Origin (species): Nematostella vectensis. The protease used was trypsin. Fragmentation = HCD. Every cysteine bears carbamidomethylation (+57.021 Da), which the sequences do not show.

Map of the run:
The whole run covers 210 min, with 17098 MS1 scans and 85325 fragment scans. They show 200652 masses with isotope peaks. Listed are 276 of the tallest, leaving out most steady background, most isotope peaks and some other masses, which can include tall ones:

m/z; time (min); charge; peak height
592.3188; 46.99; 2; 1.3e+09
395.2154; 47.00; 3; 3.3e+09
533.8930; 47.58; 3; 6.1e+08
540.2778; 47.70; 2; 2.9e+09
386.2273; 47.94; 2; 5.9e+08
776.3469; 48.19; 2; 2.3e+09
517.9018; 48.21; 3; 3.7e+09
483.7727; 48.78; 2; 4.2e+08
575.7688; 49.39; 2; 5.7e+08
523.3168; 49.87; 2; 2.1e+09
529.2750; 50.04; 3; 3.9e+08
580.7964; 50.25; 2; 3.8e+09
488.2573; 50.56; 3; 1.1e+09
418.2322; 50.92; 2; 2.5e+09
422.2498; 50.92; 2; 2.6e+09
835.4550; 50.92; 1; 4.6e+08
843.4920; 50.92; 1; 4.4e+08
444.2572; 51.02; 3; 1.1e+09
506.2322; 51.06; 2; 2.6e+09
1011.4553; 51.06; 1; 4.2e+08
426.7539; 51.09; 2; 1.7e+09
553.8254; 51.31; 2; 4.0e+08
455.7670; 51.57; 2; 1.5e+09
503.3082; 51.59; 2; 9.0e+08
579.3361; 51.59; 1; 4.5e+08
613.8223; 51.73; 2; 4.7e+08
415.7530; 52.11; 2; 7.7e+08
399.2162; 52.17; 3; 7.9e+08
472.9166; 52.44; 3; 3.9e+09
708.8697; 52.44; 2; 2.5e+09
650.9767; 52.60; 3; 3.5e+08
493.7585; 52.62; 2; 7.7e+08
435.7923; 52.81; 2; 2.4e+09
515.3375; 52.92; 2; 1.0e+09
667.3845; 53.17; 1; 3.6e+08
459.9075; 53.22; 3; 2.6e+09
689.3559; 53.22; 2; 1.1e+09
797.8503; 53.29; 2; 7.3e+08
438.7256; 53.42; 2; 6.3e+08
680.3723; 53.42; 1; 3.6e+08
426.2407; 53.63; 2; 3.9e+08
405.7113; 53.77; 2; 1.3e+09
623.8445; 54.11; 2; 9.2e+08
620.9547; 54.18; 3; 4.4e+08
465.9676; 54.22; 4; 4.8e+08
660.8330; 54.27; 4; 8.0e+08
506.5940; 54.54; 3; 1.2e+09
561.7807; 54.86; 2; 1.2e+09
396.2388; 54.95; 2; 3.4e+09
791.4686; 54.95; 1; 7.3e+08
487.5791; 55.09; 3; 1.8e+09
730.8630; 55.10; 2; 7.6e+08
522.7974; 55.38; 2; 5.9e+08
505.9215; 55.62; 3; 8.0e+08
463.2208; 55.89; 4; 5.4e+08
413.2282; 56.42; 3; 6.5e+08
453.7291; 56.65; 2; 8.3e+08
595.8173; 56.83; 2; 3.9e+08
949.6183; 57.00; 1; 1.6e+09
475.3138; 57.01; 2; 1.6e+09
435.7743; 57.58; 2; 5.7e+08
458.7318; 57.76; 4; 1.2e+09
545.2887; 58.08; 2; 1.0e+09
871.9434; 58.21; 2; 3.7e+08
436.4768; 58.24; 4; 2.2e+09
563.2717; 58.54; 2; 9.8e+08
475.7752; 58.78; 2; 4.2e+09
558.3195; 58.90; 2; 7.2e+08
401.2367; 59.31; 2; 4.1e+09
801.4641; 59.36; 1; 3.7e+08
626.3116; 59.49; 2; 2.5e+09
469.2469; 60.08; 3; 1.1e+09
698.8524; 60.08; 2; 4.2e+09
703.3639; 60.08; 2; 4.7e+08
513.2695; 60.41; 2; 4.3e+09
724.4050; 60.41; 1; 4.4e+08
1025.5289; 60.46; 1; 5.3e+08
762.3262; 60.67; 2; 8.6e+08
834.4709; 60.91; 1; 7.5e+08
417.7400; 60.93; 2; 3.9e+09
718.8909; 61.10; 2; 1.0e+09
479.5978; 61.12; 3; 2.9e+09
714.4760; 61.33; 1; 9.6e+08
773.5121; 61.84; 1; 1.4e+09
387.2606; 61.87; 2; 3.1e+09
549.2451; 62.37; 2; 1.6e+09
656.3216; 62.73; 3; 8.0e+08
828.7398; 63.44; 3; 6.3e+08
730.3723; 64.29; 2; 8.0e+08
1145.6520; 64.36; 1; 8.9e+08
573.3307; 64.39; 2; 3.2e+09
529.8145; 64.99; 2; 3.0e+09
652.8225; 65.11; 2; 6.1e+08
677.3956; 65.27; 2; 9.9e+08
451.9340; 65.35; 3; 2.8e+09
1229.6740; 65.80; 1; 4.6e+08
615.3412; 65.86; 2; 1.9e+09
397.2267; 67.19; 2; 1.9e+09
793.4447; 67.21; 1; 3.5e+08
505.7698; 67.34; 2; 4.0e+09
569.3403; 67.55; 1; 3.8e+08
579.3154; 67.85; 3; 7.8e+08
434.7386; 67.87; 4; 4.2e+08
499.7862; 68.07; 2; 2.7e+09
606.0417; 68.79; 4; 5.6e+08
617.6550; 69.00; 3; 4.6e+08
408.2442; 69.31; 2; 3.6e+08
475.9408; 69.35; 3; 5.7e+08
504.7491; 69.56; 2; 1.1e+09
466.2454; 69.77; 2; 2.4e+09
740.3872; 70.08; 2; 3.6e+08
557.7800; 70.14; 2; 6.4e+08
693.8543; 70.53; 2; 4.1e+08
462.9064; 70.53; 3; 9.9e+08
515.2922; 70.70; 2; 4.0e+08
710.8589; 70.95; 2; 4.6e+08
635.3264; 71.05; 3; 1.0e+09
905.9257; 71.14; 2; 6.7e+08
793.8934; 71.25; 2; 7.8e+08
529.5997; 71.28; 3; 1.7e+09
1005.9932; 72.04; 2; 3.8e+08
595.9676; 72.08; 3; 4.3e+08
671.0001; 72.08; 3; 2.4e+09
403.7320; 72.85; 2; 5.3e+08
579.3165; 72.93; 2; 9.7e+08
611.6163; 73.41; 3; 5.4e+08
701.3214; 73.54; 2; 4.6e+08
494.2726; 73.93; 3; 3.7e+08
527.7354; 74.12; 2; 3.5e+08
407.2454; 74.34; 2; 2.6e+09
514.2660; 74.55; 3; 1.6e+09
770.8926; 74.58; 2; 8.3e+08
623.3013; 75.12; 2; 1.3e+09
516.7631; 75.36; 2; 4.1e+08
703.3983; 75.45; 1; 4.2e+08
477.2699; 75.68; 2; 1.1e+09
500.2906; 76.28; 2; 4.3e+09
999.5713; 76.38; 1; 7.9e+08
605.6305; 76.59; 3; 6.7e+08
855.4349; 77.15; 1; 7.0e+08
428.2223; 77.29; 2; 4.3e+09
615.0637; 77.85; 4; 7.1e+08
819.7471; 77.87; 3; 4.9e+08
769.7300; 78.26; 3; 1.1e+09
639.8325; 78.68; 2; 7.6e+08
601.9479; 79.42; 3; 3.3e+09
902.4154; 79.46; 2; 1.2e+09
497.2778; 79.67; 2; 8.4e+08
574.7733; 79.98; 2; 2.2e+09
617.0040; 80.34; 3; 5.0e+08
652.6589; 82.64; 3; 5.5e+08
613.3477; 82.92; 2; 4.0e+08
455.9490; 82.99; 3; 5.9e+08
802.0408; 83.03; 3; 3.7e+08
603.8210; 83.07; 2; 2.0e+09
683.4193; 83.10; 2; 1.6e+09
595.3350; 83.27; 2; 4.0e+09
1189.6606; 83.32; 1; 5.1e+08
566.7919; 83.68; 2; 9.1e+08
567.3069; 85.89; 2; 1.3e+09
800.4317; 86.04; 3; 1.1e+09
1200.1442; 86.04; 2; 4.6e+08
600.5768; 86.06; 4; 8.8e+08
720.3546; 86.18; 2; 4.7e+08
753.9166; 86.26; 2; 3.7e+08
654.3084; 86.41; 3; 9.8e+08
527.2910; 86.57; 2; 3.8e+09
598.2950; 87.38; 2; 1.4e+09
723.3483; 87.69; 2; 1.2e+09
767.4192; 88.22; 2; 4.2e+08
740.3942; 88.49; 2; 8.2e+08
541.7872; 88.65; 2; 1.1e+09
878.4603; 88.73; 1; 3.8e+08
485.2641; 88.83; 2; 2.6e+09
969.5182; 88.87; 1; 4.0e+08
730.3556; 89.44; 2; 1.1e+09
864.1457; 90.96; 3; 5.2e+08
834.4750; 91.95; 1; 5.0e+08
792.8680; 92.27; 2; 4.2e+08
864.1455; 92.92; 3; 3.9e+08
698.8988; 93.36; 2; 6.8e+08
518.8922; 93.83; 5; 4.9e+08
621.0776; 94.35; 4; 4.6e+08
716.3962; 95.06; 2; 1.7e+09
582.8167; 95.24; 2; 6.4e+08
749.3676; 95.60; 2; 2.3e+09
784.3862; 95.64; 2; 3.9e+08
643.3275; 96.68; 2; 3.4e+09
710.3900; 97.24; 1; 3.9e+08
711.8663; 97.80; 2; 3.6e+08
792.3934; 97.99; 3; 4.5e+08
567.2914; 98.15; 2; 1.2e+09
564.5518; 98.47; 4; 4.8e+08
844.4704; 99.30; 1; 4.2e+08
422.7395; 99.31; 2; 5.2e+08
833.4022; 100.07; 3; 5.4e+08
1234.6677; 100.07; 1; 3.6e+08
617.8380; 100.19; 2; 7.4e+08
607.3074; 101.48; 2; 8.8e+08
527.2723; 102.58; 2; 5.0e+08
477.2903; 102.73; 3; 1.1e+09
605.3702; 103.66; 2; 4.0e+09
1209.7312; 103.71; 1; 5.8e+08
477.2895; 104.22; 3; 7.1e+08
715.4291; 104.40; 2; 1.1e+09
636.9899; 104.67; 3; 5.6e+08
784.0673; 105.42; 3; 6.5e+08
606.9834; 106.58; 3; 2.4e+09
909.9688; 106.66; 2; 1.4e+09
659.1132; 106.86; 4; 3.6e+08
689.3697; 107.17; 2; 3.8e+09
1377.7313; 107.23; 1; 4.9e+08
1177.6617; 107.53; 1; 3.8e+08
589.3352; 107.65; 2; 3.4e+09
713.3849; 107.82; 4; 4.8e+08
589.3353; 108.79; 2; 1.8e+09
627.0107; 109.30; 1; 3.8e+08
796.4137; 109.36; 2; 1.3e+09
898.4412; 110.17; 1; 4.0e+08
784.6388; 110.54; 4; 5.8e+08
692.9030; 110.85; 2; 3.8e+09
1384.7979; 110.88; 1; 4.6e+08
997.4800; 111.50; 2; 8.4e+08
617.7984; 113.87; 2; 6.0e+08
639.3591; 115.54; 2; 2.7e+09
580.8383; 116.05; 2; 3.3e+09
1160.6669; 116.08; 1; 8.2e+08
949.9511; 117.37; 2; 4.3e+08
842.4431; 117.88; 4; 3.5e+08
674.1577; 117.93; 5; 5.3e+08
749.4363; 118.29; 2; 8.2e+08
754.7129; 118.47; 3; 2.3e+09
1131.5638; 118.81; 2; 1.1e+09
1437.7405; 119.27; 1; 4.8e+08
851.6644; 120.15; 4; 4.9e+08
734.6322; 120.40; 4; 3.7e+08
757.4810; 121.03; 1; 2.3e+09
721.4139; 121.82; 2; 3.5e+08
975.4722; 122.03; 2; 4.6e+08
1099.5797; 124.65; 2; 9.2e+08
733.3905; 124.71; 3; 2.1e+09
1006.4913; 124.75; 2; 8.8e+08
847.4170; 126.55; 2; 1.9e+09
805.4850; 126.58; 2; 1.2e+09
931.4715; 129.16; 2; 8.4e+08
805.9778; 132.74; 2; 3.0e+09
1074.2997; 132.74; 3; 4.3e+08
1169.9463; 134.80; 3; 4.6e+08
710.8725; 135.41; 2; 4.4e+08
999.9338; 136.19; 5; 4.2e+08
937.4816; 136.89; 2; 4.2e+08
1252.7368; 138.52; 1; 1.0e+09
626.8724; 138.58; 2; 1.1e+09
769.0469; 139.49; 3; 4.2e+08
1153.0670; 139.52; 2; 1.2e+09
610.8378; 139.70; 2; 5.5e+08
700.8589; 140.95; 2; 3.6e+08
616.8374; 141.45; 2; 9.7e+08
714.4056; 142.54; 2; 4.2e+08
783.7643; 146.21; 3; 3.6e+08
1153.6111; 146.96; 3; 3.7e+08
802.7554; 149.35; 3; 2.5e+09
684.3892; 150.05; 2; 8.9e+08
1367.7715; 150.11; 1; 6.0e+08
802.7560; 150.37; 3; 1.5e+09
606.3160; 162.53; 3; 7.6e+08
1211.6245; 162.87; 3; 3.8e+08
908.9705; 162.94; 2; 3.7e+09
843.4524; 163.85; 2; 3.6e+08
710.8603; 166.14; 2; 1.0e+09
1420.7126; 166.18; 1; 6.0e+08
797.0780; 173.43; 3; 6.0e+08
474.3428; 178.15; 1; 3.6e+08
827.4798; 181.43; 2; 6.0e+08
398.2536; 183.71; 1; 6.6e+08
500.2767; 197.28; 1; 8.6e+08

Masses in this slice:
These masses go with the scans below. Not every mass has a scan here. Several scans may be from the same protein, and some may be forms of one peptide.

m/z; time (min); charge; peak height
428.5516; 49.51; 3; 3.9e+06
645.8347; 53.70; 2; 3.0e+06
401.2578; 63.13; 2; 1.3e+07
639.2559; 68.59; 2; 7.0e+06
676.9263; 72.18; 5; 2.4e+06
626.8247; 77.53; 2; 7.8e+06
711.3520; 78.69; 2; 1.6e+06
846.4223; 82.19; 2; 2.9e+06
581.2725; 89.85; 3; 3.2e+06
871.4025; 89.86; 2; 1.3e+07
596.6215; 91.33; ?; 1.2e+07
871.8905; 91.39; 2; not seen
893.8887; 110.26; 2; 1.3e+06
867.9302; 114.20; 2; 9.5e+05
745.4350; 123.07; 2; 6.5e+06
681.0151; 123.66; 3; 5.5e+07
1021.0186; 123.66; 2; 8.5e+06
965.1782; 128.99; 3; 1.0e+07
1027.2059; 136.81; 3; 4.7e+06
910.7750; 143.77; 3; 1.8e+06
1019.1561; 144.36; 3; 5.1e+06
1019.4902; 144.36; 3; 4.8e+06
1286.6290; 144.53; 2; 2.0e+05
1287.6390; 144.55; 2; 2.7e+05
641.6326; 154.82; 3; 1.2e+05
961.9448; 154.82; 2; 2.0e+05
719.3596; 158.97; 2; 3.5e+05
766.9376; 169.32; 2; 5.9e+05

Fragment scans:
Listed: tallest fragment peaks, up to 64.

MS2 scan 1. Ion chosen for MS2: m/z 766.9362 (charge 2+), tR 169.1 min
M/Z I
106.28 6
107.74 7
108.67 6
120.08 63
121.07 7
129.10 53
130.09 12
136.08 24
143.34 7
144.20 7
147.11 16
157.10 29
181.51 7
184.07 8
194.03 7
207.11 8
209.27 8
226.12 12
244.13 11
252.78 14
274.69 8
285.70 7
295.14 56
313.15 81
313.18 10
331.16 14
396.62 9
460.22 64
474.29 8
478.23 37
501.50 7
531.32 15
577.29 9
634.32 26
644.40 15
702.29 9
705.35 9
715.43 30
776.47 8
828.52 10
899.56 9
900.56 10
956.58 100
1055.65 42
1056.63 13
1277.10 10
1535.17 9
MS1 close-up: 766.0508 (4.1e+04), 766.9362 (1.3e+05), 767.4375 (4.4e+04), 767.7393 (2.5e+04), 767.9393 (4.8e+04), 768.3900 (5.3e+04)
Proposed peptide: [+43.0058]-LSSFVGAIAIGDLVK (prob. 90%)
From: T-complex protein 1 subunit beta (NEMVEDRAFT_v1g191440, A7SMT1)
What each peak is: 120.08 = imm(F), 129.10 = a1+, 130.09 = y1-NH3+, 147.11 = y1+, 157.10 = b1+, 226.12 = b2-H2O+, 244.13 = b2+, 313.15 = b3-H2O+, 331.16 = b3+, 460.22 = b4-H2O+, 474.29 = y4+, 478.23 = b4+, 531.32 = y5+, 577.29 = b5+, 634.32 = b6+, 644.40 = y6+, 705.35 = b7+, 715.43 = y7+, 828.52 = y8+, 899.56 = y9+, 900.56 = y9+ 13C, 956.58 = y10+, 1055.65 = y11+

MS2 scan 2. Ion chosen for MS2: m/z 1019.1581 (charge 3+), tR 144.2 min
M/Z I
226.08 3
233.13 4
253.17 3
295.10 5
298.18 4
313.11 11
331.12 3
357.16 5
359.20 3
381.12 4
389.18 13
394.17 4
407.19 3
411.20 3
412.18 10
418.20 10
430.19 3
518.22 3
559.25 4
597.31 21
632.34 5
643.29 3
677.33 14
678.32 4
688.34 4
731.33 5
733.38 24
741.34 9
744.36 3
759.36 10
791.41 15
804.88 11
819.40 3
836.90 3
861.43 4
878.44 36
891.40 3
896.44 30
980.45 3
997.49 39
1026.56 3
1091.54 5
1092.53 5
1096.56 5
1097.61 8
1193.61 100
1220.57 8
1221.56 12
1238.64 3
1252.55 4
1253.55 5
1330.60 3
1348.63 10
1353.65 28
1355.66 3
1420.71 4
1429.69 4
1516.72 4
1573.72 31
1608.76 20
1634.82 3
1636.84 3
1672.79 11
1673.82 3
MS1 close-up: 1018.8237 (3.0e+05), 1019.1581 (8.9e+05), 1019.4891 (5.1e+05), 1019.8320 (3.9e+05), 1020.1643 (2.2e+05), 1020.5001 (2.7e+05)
Proposed peptide: QWLYLDCIELLPYQENVSPTSFSPR (prob. 90%)
From: E1 ubiquitin-activating enzyme (NEMVEDRAFT_v1g168765, A7SBV9)
What each peak is: 359.20 = y3+, 389.18 = int PYQ, 411.20 = b3-NH3+, 430.19 = int ENVS, 518.22 = int PYQE, 677.33 = y6-NH3+, 731.33 = int PYQENV, 791.41 = y7+, 804.88 = y14++, 819.40 = b6+, 861.43 = y15++, 878.44 = y8+, 1091.54 = y10+, 1092.53 = b8+, 1220.57 = y11+, 1221.56 = b9+, 1348.63 = y12+, 1608.76 = y14+

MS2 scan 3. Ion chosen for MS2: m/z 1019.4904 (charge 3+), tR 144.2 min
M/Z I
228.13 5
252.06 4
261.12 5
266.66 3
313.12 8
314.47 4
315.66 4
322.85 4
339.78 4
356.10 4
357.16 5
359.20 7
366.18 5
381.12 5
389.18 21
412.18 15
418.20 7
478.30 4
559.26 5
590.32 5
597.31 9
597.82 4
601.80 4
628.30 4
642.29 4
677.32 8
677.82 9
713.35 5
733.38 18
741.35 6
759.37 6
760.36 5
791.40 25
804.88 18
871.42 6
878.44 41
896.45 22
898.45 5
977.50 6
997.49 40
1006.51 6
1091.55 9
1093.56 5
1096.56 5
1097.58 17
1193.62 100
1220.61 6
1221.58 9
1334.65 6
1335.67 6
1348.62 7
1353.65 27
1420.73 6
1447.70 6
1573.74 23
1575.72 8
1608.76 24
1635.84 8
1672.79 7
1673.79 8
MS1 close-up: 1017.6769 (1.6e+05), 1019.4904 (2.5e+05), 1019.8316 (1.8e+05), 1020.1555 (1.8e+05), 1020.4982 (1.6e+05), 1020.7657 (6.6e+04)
Proposed peptide: QWLYLDCIELLPYQENVSPTSFSPR at M+1 (prob. 90%)
From: E1 ubiquitin-activating enzyme (NEMVEDRAFT_v1g168765, A7SBV9)
What each peak is: 359.20 = y3+, 389.18 = int PYQ, 601.80 = y11-H2O++, 677.32 = y6-NH3+, 791.40 = y7+, 804.88 = y14++, 878.44 = y8+, 977.50 = y9+, 1091.55 = y10+, 1220.61 = y11+, 1221.58 = b9+, 1334.65 = b10+, 1348.62 = y12+, 1608.76 = y14+

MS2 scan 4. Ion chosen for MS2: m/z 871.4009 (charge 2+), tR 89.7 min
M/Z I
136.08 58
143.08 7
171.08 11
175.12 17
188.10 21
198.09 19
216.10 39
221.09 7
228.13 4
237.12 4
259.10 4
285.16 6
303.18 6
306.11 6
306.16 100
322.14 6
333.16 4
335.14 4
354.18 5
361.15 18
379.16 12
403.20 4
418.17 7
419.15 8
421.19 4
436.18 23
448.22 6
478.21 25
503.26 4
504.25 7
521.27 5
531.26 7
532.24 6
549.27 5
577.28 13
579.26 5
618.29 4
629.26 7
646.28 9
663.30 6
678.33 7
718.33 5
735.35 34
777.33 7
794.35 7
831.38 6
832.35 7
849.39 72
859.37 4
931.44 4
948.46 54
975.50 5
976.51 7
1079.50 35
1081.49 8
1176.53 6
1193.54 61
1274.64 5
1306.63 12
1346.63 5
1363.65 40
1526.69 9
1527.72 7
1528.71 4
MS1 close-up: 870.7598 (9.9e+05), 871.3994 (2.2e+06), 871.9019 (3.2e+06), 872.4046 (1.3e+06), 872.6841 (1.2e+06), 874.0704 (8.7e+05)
Proposed peptide: NTYGLNMVNGTVGDMR (prob. 99%)
From: T-complex protein 1 subunit beta (NEMVEDRAFT_v1g191440, A7SMT1)
What each peak is: 136.08 = imm(Y), 175.12 = y1+, 188.10 = a2+, 198.09 = b2-H2O+, 216.10 = b2+, 221.09 = int YG, 228.13 = int LN, 285.16 = int GLN, 306.16 = y2+, 322.14 = int TYG, 361.15 = b3-H2O+, 379.16 = b3+, 418.17 = b4-H2O+, 421.19 = y3+, 436.18 = b4+, 448.22 = int YGLN, 478.21 = y4+, 531.26 = b5-H2O+, 532.24 = b5-NH3+, 577.28 = y5+, 646.28 = b6-NH3+, 663.30 = b6+, 678.33 = y6+, 735.35 = y7+, 777.33 = b7-NH3+, 794.35 = b7+, 831.38 = y8-H2O+, 832.35 = y8-NH3+, 849.39 = y8+, 931.44 = y9-NH3+, 948.46 = y9+, 1079.50 = y10+, 1193.54 = y11+, 1306.63 = y12+, 1346.63 = y13-NH3+, 1363.65 = y13+

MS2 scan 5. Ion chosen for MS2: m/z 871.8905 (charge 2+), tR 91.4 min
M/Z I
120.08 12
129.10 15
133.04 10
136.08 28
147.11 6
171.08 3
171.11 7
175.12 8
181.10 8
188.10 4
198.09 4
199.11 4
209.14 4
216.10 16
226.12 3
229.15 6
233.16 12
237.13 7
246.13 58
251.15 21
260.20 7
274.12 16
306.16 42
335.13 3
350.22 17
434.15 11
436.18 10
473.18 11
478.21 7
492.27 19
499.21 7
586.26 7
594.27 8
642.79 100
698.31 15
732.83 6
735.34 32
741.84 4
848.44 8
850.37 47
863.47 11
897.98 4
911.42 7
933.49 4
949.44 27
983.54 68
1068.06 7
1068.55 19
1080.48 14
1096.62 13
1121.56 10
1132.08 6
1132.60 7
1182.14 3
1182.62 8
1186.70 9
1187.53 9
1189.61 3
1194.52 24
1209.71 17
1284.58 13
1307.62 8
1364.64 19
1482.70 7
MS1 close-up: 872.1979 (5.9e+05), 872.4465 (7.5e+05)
Relative to scan 4, the neutral mass is about 0.98 Da heavier. Shared peaks include that scan's b2+, b4+, y1+, y2+, y4+ and y7+. Moved by the same mass: scan 4's y8+ to 850.37, y9+ to 949.44, y10+ to 1080.48, y11+ to 1194.52, y13+ to 1364.64.
Proposed peptide: NTYGLNMVN[+0.9840]GTVGDMR (prob. 99%)
From: T-complex protein 1 subunit beta (NEMVEDRAFT_v1g191440, A7SMT1)
What each peak is: 136.08 = imm(Y), 175.12 = y1+, 188.10 = a2+, 198.09 = b2-H2O+, 216.10 = b2+, 306.16 = y2+, 436.18 = b4+, 478.21 = y4+, 735.34 = y7+, 850.37 = y8+, 949.44 = y9+, 1080.48 = y10+, 1194.52 = y11+, 1364.64 = y13+

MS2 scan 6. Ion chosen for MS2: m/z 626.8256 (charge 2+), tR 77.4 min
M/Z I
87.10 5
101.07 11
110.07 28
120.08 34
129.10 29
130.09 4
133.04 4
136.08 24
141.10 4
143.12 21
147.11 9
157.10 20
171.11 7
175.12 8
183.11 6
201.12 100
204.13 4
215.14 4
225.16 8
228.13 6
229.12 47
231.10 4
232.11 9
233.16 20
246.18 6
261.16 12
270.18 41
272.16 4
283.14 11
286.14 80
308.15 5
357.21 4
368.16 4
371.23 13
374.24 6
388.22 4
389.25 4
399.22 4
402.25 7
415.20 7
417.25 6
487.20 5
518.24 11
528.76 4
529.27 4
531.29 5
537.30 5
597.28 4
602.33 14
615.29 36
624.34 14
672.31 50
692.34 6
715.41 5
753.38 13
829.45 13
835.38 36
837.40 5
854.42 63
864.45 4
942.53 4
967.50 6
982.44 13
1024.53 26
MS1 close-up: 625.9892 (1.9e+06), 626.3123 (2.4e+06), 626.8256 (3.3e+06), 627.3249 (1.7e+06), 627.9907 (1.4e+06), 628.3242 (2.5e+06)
Proposed peptide: DLGITESYQVK (prob. 99%)
From: T-complex protein 1 subunit beta (NEMVEDRAFT_v1g191440, A7SMT1)
What each peak is: 101.07 = imm(Q), 129.10 = y1-H2O+, 130.09 = y1-NH3+, 136.08 = imm(Y), 143.12 = int LG-CO, 147.11 = y1+, 171.11 = int LG, 201.12 = a2+, 215.14 = int IT, 228.13 = int QV, 229.12 = b2+, 231.10 = int TE, 246.18 = y2+, 272.16 = int GIT, 286.14 = b3+, 357.21 = y3-NH3+, 371.23 = a4+, 374.24 = y3+, 399.22 = b4+, 537.30 = y4+, 624.34 = y5+, 753.38 = y6+, 837.40 = y7-NH3+, 854.42 = y7+, 1024.53 = y9+
Likely co-fragmented peptide: GVLFYGPPGCGK (2+, m/z 626.31): 157.10 = b2+, 204.13 = y2+, 270.18 = b3+, 417.25 = b4+, 518.24 = y5+, 615.29 = y6+, 672.31 = y7+, 835.38 = y8+, 982.44 = y9+

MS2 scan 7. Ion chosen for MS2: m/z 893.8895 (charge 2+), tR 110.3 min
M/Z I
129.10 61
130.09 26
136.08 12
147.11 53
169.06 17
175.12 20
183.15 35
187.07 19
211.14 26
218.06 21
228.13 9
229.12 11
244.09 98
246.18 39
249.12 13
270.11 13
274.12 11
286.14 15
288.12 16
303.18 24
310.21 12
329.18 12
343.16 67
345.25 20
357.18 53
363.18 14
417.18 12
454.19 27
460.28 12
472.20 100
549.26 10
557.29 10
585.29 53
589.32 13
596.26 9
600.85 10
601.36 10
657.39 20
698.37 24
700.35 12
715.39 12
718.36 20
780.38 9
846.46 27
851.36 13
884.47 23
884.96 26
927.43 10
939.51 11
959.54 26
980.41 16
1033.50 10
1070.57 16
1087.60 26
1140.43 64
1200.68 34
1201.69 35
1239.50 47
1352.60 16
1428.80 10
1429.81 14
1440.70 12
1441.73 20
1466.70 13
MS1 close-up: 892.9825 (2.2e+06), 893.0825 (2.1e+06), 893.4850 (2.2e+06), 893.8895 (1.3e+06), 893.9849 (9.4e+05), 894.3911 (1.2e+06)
Proposed peptide: GETFLVCENGMWGMR (prob. 99%)
From: Alanine--glyoxylate aminotransferase (NEMVEDRAFT_v1g112567, A7SBV0)
What each peak is: 169.06 = b2-H2O+, 175.12 = y1+, 187.07 = b2+, 270.11 = b3-H2O+, 288.12 = b3+, 363.18 = y3+, 417.18 = b4-H2O+, 549.26 = y4+, 851.36 = y7+, 980.41 = y8+, 1140.43 = y9+, 1239.50 = y10+, 1352.60 = y11+

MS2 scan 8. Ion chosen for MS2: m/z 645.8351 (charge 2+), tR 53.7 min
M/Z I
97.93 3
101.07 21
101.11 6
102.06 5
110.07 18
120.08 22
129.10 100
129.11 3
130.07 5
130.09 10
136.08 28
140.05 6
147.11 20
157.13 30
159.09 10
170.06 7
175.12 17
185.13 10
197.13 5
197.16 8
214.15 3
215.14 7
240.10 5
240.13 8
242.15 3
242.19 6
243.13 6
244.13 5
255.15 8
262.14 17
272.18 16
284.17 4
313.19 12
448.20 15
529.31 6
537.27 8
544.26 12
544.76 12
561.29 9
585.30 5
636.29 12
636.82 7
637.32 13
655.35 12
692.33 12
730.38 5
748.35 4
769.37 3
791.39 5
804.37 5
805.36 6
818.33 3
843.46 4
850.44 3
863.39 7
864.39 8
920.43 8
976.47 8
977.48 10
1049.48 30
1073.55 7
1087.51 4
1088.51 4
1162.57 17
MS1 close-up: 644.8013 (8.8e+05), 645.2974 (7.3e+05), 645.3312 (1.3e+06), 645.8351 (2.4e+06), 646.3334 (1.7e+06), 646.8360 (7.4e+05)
Proposed peptide: KIEEVMIGEDK (prob. 99%)
From: T-complex protein 1 subunit beta (NEMVEDRAFT_v1g191440, A7SMT1)
What each peak is: 101.11 = a1+, 102.06 = imm(E), 129.10 = y1-H2O+, 130.09 = y1-NH3+, 147.11 = y1+, 242.19 = b2+, 244.13 = y2-H2O+, 262.14 = y2+, 448.20 = y4+, 544.26 = y5-NH3+, 561.29 = y5+, 637.32 = prec-NH3++, 692.33 = y6+, 730.38 = b6+, 791.39 = y7+, 843.46 = b7+, 1049.48 = y9+, 1162.57 = y10+

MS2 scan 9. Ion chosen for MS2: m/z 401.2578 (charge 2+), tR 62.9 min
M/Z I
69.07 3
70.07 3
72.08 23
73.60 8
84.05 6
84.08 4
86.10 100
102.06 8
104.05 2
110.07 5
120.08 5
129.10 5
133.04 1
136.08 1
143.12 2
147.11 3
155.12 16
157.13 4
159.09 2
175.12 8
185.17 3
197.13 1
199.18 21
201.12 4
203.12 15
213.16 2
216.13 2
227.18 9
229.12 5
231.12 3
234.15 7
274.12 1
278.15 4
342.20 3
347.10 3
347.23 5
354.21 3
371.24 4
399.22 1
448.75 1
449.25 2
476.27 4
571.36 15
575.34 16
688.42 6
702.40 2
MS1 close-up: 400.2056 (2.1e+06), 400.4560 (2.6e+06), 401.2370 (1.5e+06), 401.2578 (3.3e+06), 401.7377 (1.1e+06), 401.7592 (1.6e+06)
Proposed peptide: ILVELSK (prob. 90%)
From: T-complex protein 1 subunit beta (NEMVEDRAFT_v1g191440, A7SMT1)
What each peak is: 72.08 = imm(V), 84.05 = imm(E-H2O), 84.08 = imm(K-NH3), 86.10 = imm(L/I), 102.06 = imm(E), 129.10 = y1-H2O+, 147.11 = y1+, 185.17 = int LV-CO, 199.18 = a2+, 201.12 = int LS, 213.16 = int LV, 216.13 = y2-H2O+, 227.18 = b2+, 229.12 = int VE, 234.15 = y2+, 342.20 = int LVE, 347.23 = y3+, 476.27 = y4+, 575.34 = y5+, 688.42 = y6+

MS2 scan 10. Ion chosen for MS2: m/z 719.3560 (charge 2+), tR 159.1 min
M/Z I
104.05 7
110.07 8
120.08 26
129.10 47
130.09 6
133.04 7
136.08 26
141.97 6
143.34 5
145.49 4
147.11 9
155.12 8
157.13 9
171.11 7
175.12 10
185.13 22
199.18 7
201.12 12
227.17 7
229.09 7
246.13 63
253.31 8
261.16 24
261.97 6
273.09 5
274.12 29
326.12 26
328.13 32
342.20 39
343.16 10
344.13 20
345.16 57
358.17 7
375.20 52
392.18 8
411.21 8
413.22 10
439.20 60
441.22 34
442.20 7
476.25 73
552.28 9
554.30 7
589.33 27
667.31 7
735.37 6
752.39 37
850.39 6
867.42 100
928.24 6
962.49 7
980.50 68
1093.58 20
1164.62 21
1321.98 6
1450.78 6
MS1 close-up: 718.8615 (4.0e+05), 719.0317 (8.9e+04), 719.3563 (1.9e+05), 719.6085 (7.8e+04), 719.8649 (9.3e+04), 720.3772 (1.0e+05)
Proposed peptide: none found

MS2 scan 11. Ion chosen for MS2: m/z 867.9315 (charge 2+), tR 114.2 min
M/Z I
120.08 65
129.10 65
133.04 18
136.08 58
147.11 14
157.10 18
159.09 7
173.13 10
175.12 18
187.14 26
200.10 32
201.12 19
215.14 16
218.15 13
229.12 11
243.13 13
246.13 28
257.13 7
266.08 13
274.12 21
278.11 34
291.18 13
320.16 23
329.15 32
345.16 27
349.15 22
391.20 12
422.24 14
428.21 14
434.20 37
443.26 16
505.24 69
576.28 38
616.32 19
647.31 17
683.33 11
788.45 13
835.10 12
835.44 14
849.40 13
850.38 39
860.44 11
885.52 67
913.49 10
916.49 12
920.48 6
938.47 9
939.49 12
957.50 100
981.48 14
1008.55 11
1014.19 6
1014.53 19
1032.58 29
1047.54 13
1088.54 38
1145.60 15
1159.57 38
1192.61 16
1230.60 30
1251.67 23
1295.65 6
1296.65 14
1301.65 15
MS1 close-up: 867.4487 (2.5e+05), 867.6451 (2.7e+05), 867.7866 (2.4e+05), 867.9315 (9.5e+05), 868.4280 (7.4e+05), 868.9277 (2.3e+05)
Proposed peptide: [+43.0058]-IYNAAAMPMLGHFQK (prob. 90%)
From: Alanine--glyoxylate aminotransferase (NEMVEDRAFT_v1g112567, A7SBV0)
What each peak is: 120.08 = imm(F), 129.10 = a1+, 136.08 = imm(Y), 147.11 = y1+, 157.10 = b1+, 257.13 = int NAA, 274.12 = int AAM, 278.11 = int YN, 320.16 = b2+, 345.16 = int AAAM, 349.15 = int YNA, 422.24 = y3+, 434.20 = b3+, 505.24 = b4+, 576.28 = b5+, 616.32 = y5+, 647.31 = b6+, 683.33 = int PMLGHF, 860.44 = y7+, 957.50 = y8+, 1088.54 = y9+, 1159.57 = y10+, 1301.65 = y12+

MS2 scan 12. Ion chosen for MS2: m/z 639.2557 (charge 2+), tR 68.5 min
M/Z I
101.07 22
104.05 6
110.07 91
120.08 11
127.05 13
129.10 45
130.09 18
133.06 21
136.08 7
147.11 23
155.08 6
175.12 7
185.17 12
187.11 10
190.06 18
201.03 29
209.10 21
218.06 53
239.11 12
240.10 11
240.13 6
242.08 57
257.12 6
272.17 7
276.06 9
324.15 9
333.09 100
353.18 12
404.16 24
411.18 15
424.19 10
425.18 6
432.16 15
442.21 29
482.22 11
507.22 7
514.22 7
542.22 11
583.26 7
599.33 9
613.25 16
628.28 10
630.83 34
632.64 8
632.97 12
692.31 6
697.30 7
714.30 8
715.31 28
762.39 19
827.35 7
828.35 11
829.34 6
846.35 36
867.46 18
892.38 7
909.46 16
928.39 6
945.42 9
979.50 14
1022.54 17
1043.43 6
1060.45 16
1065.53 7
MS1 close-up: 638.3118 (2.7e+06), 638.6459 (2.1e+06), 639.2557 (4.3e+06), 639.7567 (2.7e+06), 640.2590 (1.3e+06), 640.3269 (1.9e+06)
Proposed peptide: GCDVMSWHATN (prob. 99%)
From: Pyruvate dehydrogenase E1 component subunit alpha (NEMVEDRAFT_v1g233533, A7SRY1)
What each peak is: 104.05 = imm(M), 110.07 = imm(H), 133.06 = y1+, 190.06 = a2+, 209.10 = int HA, 218.06 = b2+, 276.06 = int CD, 324.15 = int WH, 333.09 = b3+, 404.16 = a4+, 411.18 = int SWH, 424.19 = y4-H2O+, 425.18 = y4-NH3+, 432.16 = b4+, 442.21 = y4+, 482.22 = int SWHA, 542.22 = int MSWH, 628.28 = y5+, 697.30 = y6-H2O+, 715.31 = y6+, 828.35 = y7-H2O+, 846.35 = y7+, 928.39 = y8-NH3+, 945.42 = y8+, 1043.43 = y9-NH3+, 1060.45 = y9+

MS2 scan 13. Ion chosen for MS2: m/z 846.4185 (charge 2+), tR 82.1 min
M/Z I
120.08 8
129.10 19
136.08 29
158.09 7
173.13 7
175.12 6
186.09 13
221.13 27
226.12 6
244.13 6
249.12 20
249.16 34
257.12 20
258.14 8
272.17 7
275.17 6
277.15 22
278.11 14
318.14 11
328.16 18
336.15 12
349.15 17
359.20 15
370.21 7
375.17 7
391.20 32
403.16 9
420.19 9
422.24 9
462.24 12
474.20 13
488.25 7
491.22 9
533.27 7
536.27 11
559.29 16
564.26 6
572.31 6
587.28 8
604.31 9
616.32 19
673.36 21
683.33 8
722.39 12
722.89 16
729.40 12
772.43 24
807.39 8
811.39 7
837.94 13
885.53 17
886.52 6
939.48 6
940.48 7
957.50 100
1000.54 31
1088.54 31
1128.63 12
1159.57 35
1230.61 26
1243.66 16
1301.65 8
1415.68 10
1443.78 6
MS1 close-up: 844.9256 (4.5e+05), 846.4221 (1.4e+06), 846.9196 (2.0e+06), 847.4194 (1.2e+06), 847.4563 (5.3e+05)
Relative to scan 11, this peptide measures about 43.03 Da lighter. Shared peaks include scan 11's y3+, y5+, y8+, y9+, y10+ and y12+.
Proposed peptide: IYNAAAMPMLGHFQK (prob. 90%)
From: Alanine--glyoxylate aminotransferase (NEMVEDRAFT_v1g112567, A7SBV0)
What each peak is: 120.08 = imm(F), 129.10 = y1-H2O+, 136.08 = imm(Y), 158.09 = int NA-CO, 186.09 = int NA, 249.16 = a2+, 257.12 = int NAA, 258.14 = y2-NH3+, 275.17 = y2+, 277.15 = b2+, 278.11 = int YN, 328.16 = int NAAA, 349.15 = int YNA, 391.20 = b3+, 420.19 = int YNAA, 422.24 = y3+, 462.24 = b4+, 533.27 = b5+, 536.27 = y9-NH3++, 559.29 = y4+, 587.28 = b6-NH3+, 604.31 = b6+, 616.32 = y5+, 683.33 = int PMLGHF, 729.40 = y6+, 940.48 = y8-NH3+, 957.50 = y8+, 1088.54 = y9+, 1159.57 = y10+, 1230.61 = y11+, 1301.65 = y12+, 1415.68 = y13+

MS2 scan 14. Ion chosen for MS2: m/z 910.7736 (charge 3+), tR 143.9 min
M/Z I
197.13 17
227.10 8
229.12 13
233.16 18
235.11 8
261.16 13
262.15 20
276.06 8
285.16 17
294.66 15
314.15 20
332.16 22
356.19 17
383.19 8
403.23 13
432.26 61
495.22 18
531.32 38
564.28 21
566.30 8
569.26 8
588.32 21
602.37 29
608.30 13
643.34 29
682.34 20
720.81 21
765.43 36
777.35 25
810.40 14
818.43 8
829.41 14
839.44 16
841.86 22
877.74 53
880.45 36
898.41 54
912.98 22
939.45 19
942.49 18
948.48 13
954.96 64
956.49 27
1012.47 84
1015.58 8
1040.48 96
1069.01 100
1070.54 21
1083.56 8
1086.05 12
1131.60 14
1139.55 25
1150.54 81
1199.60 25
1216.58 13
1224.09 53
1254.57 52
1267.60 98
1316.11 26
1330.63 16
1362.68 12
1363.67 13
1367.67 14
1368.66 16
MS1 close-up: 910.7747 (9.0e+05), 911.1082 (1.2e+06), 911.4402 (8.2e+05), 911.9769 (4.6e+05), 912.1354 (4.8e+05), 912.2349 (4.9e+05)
Proposed peptide: VPSFYLDILEIGNYWGCDEGARR (prob. 99%)
From: Alanine--glyoxylate aminotransferase (NEMVEDRAFT_v1g112567, A7SBV0)
What each peak is: 197.13 = b2+, 285.16 = int IGN, 294.66 = y5++, 314.15 = int PSF-H2O, 332.16 = int PSF, 495.22 = int PSFY, 588.32 = y5+, 720.81 = y12++, 777.35 = y13++, 841.86 = y14++, 877.74 = y22+++, 898.41 = y15++, 954.96 = y16++, 1012.47 = y17++, 1069.01 = y18++, 1150.54 = y19++, 1224.09 = y20++, 1267.60 = y21++, 1316.11 = y22++
Likely co-fragmented peptide: IFPEGVGEIQEYIDVCDYAVGLSR (3+, m/z 910.44): 261.16 = b2+, 262.15 = y2+, 432.26 = y4+, 531.32 = y5+, 602.37 = y6+, 643.34 = b6+, 765.43 = y7+, 829.41 = b8+, 880.45 = y8+, 942.49 = b9+, 1040.48 = y9+, 1139.55 = y10+, 1199.60 = b11+, 1254.57 = y11+, 1367.67 = y12+

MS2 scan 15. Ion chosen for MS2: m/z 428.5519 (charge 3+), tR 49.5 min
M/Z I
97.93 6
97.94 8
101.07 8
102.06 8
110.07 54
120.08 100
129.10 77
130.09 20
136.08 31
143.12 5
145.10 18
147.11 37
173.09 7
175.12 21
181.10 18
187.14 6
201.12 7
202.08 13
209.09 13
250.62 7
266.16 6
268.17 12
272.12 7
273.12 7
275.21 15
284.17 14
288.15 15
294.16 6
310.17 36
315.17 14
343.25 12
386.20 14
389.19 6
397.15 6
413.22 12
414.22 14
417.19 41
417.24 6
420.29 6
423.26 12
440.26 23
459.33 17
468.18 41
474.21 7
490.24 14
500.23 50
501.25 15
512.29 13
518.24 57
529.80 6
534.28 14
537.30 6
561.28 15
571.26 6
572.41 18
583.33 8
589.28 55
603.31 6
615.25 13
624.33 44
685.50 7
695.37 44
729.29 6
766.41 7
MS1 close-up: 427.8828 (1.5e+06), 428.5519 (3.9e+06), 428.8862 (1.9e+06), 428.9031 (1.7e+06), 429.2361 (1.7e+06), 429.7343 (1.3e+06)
Proposed peptide: RMETAASNLYK (prob. 99%)
From: Pyruvate dehydrogenase E1 component subunit alpha (NEMVEDRAFT_v1g233533, A7SRY1)
What each peak is: 102.06 = imm(E), 129.10 = y1-H2O+, 130.09 = y1-NH3+, 136.08 = imm(Y), 145.10 = int TA-CO, 147.11 = y1+, 173.09 = int TA, 202.08 = int SN, 250.62 = b4-H2O++, 273.12 = int ASN, 288.15 = b2+, 310.17 = y2+, 315.17 = int SNL, 386.20 = int ASNL, 389.19 = a3+, 417.19 = b3+, 423.26 = y3+, 490.24 = y9-NH3++, 500.23 = b4-H2O+, 518.24 = b4+, 537.30 = y4+, 561.28 = a5+, 571.26 = b5-H2O+, 589.28 = b5+, 624.33 = y5+, 695.37 = y6+, 766.41 = y7+

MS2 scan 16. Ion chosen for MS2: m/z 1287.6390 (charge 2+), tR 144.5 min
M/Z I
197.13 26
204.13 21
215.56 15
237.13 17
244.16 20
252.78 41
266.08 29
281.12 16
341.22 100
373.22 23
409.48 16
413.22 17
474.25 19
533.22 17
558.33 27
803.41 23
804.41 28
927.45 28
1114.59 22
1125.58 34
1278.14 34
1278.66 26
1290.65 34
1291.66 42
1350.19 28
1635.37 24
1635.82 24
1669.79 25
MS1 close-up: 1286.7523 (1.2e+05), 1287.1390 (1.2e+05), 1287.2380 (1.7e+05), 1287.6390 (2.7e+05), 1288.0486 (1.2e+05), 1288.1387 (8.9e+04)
Proposed peptide: GVLDYLMSTYHFEIVGGMGPTVGK at M+3 (prob. 60%)
From: Alanine--glyoxylate aminotransferase (NEMVEDRAFT_v1g112567, A7SBV0), if the peptide is right
What each peak is: 204.13 = y2+, 558.33 = y6+, 803.41 = y9+, 1291.66 = y13+, 1669.79 = b14+

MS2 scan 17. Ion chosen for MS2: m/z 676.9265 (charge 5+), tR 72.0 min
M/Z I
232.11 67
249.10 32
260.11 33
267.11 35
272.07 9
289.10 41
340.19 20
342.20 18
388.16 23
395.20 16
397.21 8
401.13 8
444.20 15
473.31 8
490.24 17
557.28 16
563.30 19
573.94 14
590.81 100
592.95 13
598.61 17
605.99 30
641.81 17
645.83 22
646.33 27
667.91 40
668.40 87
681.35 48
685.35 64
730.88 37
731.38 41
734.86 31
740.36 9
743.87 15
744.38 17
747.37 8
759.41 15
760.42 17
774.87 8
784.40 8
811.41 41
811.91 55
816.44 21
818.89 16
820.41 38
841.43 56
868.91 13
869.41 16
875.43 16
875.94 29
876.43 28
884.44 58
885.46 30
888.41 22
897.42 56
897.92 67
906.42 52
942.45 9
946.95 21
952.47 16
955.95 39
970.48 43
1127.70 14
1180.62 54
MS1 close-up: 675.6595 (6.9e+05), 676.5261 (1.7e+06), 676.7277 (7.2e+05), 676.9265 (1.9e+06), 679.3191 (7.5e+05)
Proposed peptide: EHKPAAMFITHSESSTGVCQPLEGVGALCHK at M+2 (prob. 90%)
From: Alanine--glyoxylate aminotransferase (NEMVEDRAFT_v1g112567, A7SBV0)
What each peak is: 232.11 = int VC-CO, 249.10 = b2-H2O+, 260.11 = int VC, 267.11 = b2+, 289.10 = int CQ, 340.19 = int PLE, 388.16 = int VCQ, 395.20 = b3+, 397.21 = int PLEG, 444.20 = y3+, 490.24 = y13+++, 557.28 = y4+, 563.30 = b5+, 590.81 = y11++, 645.83 = y12-H2O++, 646.33 = y12-NH3++, 685.35 = y6+, 734.86 = y13++, 740.36 = b13++, 747.37 = b7-H2O+, 774.87 = b14-H2O++, 784.40 = y14++, 818.89 = b15-NH3++, 841.43 = y8+, 868.91 = b16-H2O++, 869.41 = b16-NH3++, 897.42 = b17-H2O++, 897.92 = b17-NH3++, 906.42 = b17++, 946.95 = b18-H2O++, 952.47 = y9-H2O+, 955.95 = b18++, 970.48 = y9+, 1180.62 = y11+

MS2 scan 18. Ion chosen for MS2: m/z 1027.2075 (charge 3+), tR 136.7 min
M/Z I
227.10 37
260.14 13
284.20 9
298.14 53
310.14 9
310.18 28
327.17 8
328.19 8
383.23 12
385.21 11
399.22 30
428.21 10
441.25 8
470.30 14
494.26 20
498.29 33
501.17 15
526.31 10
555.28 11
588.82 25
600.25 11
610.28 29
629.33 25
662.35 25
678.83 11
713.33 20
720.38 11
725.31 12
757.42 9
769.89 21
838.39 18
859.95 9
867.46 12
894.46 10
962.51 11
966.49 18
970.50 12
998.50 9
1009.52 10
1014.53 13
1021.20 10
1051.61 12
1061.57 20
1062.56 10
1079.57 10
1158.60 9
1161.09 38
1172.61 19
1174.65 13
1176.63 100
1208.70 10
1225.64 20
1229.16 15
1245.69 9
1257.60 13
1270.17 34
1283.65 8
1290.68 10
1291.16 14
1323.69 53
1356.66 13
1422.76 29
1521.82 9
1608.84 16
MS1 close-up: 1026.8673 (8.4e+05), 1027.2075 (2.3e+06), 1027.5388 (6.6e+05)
Proposed peptide: no peptide assigned

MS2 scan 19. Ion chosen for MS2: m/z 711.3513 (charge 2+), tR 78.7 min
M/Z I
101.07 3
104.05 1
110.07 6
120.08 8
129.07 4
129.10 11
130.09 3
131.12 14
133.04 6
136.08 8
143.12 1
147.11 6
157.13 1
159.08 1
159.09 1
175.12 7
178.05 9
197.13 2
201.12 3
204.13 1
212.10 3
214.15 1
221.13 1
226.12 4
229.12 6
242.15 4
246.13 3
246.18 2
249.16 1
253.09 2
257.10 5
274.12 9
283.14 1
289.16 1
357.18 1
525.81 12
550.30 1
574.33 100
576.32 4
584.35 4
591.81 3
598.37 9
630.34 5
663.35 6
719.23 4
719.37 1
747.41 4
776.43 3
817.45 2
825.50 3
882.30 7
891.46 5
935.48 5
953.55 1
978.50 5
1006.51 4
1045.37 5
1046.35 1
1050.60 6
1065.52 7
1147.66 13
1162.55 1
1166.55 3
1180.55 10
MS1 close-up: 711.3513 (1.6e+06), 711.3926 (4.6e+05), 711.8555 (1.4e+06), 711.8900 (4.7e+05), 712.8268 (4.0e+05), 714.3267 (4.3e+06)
Proposed peptide: GAIDSSDLSGCLVK (prob. 99%)
From: Factor VIII intron 22 protein (NEMVEDRAFT_v1g228977, A7RY05)
What each peak is: 101.07 = a2+, 129.07 = b2+, 129.10 = y1-H2O+, 130.09 = y1-NH3+, 133.04 = imm(C(cam)), 147.11 = y1+, 214.15 = a3+, 242.15 = b3+, 246.18 = y2+, 357.18 = b4+, 576.32 = y5+, 663.35 = y6+, 776.43 = y7+, 891.46 = y8+, 978.50 = y9+, 1065.52 = y10+, 1162.55 = y11-H2O+, 1180.55 = y11+

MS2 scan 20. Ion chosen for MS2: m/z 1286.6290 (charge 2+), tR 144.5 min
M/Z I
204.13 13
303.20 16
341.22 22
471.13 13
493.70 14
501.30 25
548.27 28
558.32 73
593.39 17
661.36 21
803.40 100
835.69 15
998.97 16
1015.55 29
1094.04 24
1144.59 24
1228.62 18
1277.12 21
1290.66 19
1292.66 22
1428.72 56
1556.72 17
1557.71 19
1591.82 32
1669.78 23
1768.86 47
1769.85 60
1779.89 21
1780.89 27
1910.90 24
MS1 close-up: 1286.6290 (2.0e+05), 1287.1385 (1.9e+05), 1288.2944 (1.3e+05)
Proposed peptide: GVLDYLMSTYHFEIVGGMGPTVGK at M+1 (prob. 99%)
From: Alanine--glyoxylate aminotransferase (NEMVEDRAFT_v1g112567, A7SBV0)
What each peak is: 204.13 = y2+, 303.20 = y3+, 501.30 = y5+, 548.27 = b5+, 558.32 = y6+, 661.36 = b6+, 803.40 = y9+, 1015.55 = y11+, 1094.04 = y20++, 1144.59 = y12+, 1277.12 = prec-H2O++, 1428.72 = y14+, 1556.72 = b13+, 1591.82 = y15+, 1669.78 = b14+, 1768.86 = b15+, 1769.85 = b15+ 13C, 1779.89 = y17+, 1780.89 = y17+ 13C, 1910.90 = y18+

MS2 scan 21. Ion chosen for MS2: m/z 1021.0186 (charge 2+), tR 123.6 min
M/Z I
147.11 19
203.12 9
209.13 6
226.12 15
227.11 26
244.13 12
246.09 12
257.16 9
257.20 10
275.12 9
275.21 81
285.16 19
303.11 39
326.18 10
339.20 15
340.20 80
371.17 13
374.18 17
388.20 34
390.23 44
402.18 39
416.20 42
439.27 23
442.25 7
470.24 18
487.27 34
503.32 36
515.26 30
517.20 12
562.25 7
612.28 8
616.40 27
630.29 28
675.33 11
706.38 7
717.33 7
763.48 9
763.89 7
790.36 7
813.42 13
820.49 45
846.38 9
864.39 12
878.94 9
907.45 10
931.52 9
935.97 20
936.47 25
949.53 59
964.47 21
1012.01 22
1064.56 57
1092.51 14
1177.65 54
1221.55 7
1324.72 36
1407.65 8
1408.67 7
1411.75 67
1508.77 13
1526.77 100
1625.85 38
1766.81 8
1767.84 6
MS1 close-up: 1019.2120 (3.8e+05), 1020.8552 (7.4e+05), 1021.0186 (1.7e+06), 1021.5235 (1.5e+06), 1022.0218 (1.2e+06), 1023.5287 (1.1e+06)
Proposed peptide: LGGGMVDSFLDEGFLLDKK (prob. 99%)
From: T-complex protein 1 subunit beta (NEMVEDRAFT_v1g191440, A7SMT1)
What each peak is: 147.11 = y1+, 244.13 = int DK, 246.09 = int GGM, 257.16 = a4+, 257.20 = y2-H2O+, 275.21 = y2+, 285.16 = b4+, 303.11 = int GGGM, 388.20 = a5+, 390.23 = y3+, 416.20 = b5+, 487.27 = a6+, 503.32 = y4+, 515.26 = b6+, 612.28 = b7-H2O+, 616.40 = y5+, 630.29 = b7+, 706.38 = y12++, 717.33 = b8+, 763.48 = y6+, 763.89 = y13++, 813.42 = y14++, 820.49 = y7+, 846.38 = b9-H2O+, 864.39 = b9+, 878.94 = y15++, 907.45 = y16++, 931.52 = y8-H2O+, 935.97 = y17++, 936.47 = y17++ 13C, 949.53 = y8+, 964.47 = y18++, 1012.01 = prec-H2O++, 1064.56 = y9+, 1092.51 = b11+, 1177.65 = y10+, 1221.55 = b12+, 1324.72 = y11+, 1411.75 = y12+, 1508.77 = y13-H2O+, 1526.77 = y13+, 1625.85 = y14+

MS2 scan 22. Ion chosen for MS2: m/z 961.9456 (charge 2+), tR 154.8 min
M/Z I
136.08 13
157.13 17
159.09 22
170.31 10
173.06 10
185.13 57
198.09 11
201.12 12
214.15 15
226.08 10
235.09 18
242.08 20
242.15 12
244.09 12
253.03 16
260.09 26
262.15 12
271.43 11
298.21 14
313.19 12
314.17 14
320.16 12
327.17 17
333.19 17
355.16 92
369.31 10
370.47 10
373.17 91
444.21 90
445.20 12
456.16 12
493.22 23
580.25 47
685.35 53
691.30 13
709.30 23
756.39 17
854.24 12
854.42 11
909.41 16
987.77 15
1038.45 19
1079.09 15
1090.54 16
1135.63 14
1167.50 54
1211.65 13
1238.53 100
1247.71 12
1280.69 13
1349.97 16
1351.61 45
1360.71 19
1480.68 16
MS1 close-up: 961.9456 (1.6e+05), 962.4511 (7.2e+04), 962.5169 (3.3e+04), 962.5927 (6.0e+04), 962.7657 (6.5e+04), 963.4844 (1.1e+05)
Proposed peptide: [+43.0058]-ESLAQLAEESLESCWK (prob. 90%)
From: Alanine--glyoxylate aminotransferase (NEMVEDRAFT_v1g112567, A7SBV0)
What each peak is: 157.13 = int LA-CO, 159.09 = imm(W), 173.06 = b1+, 185.13 = int LA, 201.12 = int SL, 214.15 = int QL-CO, 242.08 = b2-H2O+, 242.15 = int QL, 260.09 = b2+, 313.19 = int LAQ, 314.17 = int LAE, 333.19 = y2+, 355.16 = b3-H2O+, 373.17 = b3+, 444.21 = b4+, 493.22 = y3+, 580.25 = y4+, 685.35 = b6+, 709.30 = y5+, 756.39 = b7+, 909.41 = y7+, 1038.45 = y8+, 1167.50 = y9+, 1238.53 = y10+, 1351.61 = y11+

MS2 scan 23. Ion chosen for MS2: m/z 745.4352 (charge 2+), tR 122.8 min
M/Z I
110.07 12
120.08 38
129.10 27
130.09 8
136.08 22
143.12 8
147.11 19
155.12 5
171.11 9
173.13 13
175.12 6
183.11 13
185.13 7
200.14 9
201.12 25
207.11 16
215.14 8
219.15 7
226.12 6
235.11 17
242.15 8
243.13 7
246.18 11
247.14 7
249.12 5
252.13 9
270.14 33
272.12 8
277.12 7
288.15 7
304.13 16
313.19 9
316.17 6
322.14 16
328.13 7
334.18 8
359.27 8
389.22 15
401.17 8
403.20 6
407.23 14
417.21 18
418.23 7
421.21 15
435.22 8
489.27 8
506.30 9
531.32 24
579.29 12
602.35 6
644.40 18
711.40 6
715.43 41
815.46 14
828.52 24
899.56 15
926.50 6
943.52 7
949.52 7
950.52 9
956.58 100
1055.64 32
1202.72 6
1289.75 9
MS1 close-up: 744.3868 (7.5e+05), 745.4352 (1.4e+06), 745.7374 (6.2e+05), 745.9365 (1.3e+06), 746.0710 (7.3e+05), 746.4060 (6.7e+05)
Compared with scan 1, this peptide measures about 43.00 Da lighter. Shared peaks include scan 1's y1+, y5+, y6+, y7+, y8+, y9+, y10+ and y11+. Moved by the same mass: scan 1's b2+ to 201.12, b3+ to 288.15, b4+ to 435.22.
Proposed peptide: LSSFVGAIAIGDLVK (prob. 99%)
From: T-complex protein 1 subunit beta (NEMVEDRAFT_v1g191440, A7SMT1)
What each peak is: 120.08 = imm(F), 129.10 = y1-H2O+, 130.09 = y1-NH3+, 143.12 = int IG-CO, 147.11 = y1+, 171.11 = int IG, 173.13 = a2+, 183.11 = b2-H2O+, 185.13 = int AI, 201.12 = b2+, 207.11 = int SF-CO, 219.15 = int FV-CO, 235.11 = int SF, 242.15 = int GAI, 246.18 = y2+, 247.14 = int FV, 270.14 = b3-H2O+, 288.15 = b3+, 304.13 = int SSF-H2O, 313.19 = int GAIA, 316.17 = int SFV-H2O, 322.14 = int SSF, 334.18 = int SFV, 359.27 = y3+, 407.23 = a4+, 417.21 = b4-H2O+, 421.21 = int SSFV, 435.22 = b4+, 531.32 = y5+, 644.40 = y6+, 715.43 = y7+, 828.52 = y8+, 899.56 = y9+, 956.58 = y10+, 1055.64 = y11+, 1202.72 = y12+, 1289.75 = y13+

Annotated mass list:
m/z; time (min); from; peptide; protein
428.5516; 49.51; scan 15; RMETAASNLYK; Pyruvate dehydrogenase E1 component subunit alpha (A7SRY1)
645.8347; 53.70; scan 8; KIEEVMIGEDK; T-complex protein 1 subunit beta (A7SMT1)
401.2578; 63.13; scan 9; ILVELSK; T-complex protein 1 subunit beta (A7SMT1)
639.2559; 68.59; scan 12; GCDVMSWHATN; Pyruvate dehydrogenase E1 component subunit alpha (A7SRY1)
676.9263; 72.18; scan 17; EHKPAAMFITHSESSTGVCQPLEGVGALCHK at M+2; Alanine--glyoxylate aminotransferase (A7SBV0)
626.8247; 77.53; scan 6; DLGITESYQVK; T-complex protein 1 subunit beta (A7SMT1)
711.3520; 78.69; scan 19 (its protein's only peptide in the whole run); GAIDSSDLSGCLVK; Factor VIII intron 22 protein (A7RY05) (rests on one peptide)
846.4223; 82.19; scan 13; IYNAAAMPMLGHFQK; Alanine--glyoxylate aminotransferase (A7SBV0)
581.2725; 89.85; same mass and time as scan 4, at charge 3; NTYGLNMVNGTVGDMR; T-complex protein 1 subunit beta (A7SMT1)
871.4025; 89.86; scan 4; NTYGLNMVNGTVGDMR; T-complex protein 1 subunit beta (A7SMT1)
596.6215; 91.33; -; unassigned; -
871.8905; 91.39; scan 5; NTYGLNMVN[+0.9840]GTVGDMR; T-complex protein 1 subunit beta (A7SMT1)
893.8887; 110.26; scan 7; GETFLVCENGMWGMR; Alanine--glyoxylate aminotransferase (A7SBV0)
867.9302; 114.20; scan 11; [+43.0058]-IYNAAAMPMLGHFQK; Alanine--glyoxylate aminotransferase (A7SBV0)
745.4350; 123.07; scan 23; LSSFVGAIAIGDLVK; T-complex protein 1 subunit beta (A7SMT1)
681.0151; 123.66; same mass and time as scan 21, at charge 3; LGGGMVDSFLDEGFLLDKK; T-complex protein 1 subunit beta (A7SMT1)
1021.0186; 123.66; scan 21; LGGGMVDSFLDEGFLLDKK; T-complex protein 1 subunit beta (A7SMT1)
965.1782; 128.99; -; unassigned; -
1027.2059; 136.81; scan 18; unassigned; -
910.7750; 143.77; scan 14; VPSFYLDILEIGNYWGCDEGARR; Alanine--glyoxylate aminotransferase (A7SBV0)
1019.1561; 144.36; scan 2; QWLYLDCIELLPYQENVSPTSFSPR; E1 ubiquitin-activating enzyme (A7SBV9)
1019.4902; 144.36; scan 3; QWLYLDCIELLPYQENVSPTSFSPR at M+1; E1 ubiquitin-activating enzyme (A7SBV9)
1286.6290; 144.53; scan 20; GVLDYLMSTYHFEIVGGMGPTVGK at M+1; Alanine--glyoxylate aminotransferase (A7SBV0)
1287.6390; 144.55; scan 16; GVLDYLMSTYHFEIVGGMGPTVGK at M+3 (uncertain); Alanine--glyoxylate aminotransferase (A7SBV0), if the peptide is right
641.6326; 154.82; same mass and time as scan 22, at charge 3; [+43.0058]-ESLAQLAEESLESCWK; Alanine--glyoxylate aminotransferase (A7SBV0)
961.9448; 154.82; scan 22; [+43.0058]-ESLAQLAEESLESCWK; Alanine--glyoxylate aminotransferase (A7SBV0)
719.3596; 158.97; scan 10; unassigned; -
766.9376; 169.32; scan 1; [+43.0058]-LSSFVGAIAIGDLVK; T-complex protein 1 subunit beta (A7SMT1)

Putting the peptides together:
- Scans 1, 4, 5, 6, 8, 9, 21 and 23: 6 peptides of T-complex protein 1 subunit beta (NEMVEDRAFT_v1g191440, A7SMT1). These scans cover residues 24-38, 81-87, 203-221, 346-356 and 472-498 of its 532 residues.
- Scans 7, 11, 13, 14, 17, 20 and 22: 6 peptides of Alanine--glyoxylate aminotransferase (NEMVEDRAFT_v1g112567, A7SBV0). These scans cover residues 36-50, 96-110, 144-174, 236-258, 273-288 and 334-357 of its 393 residues. Scan 16 may belong here too.
- Scans 12 and 15: 2 peptides of Pyruvate dehydrogenase E1 component subunit alpha (NEMVEDRAFT_v1g233533, A7SRY1). These scans cover residues 76-86 and 384-394 of its 394 residues.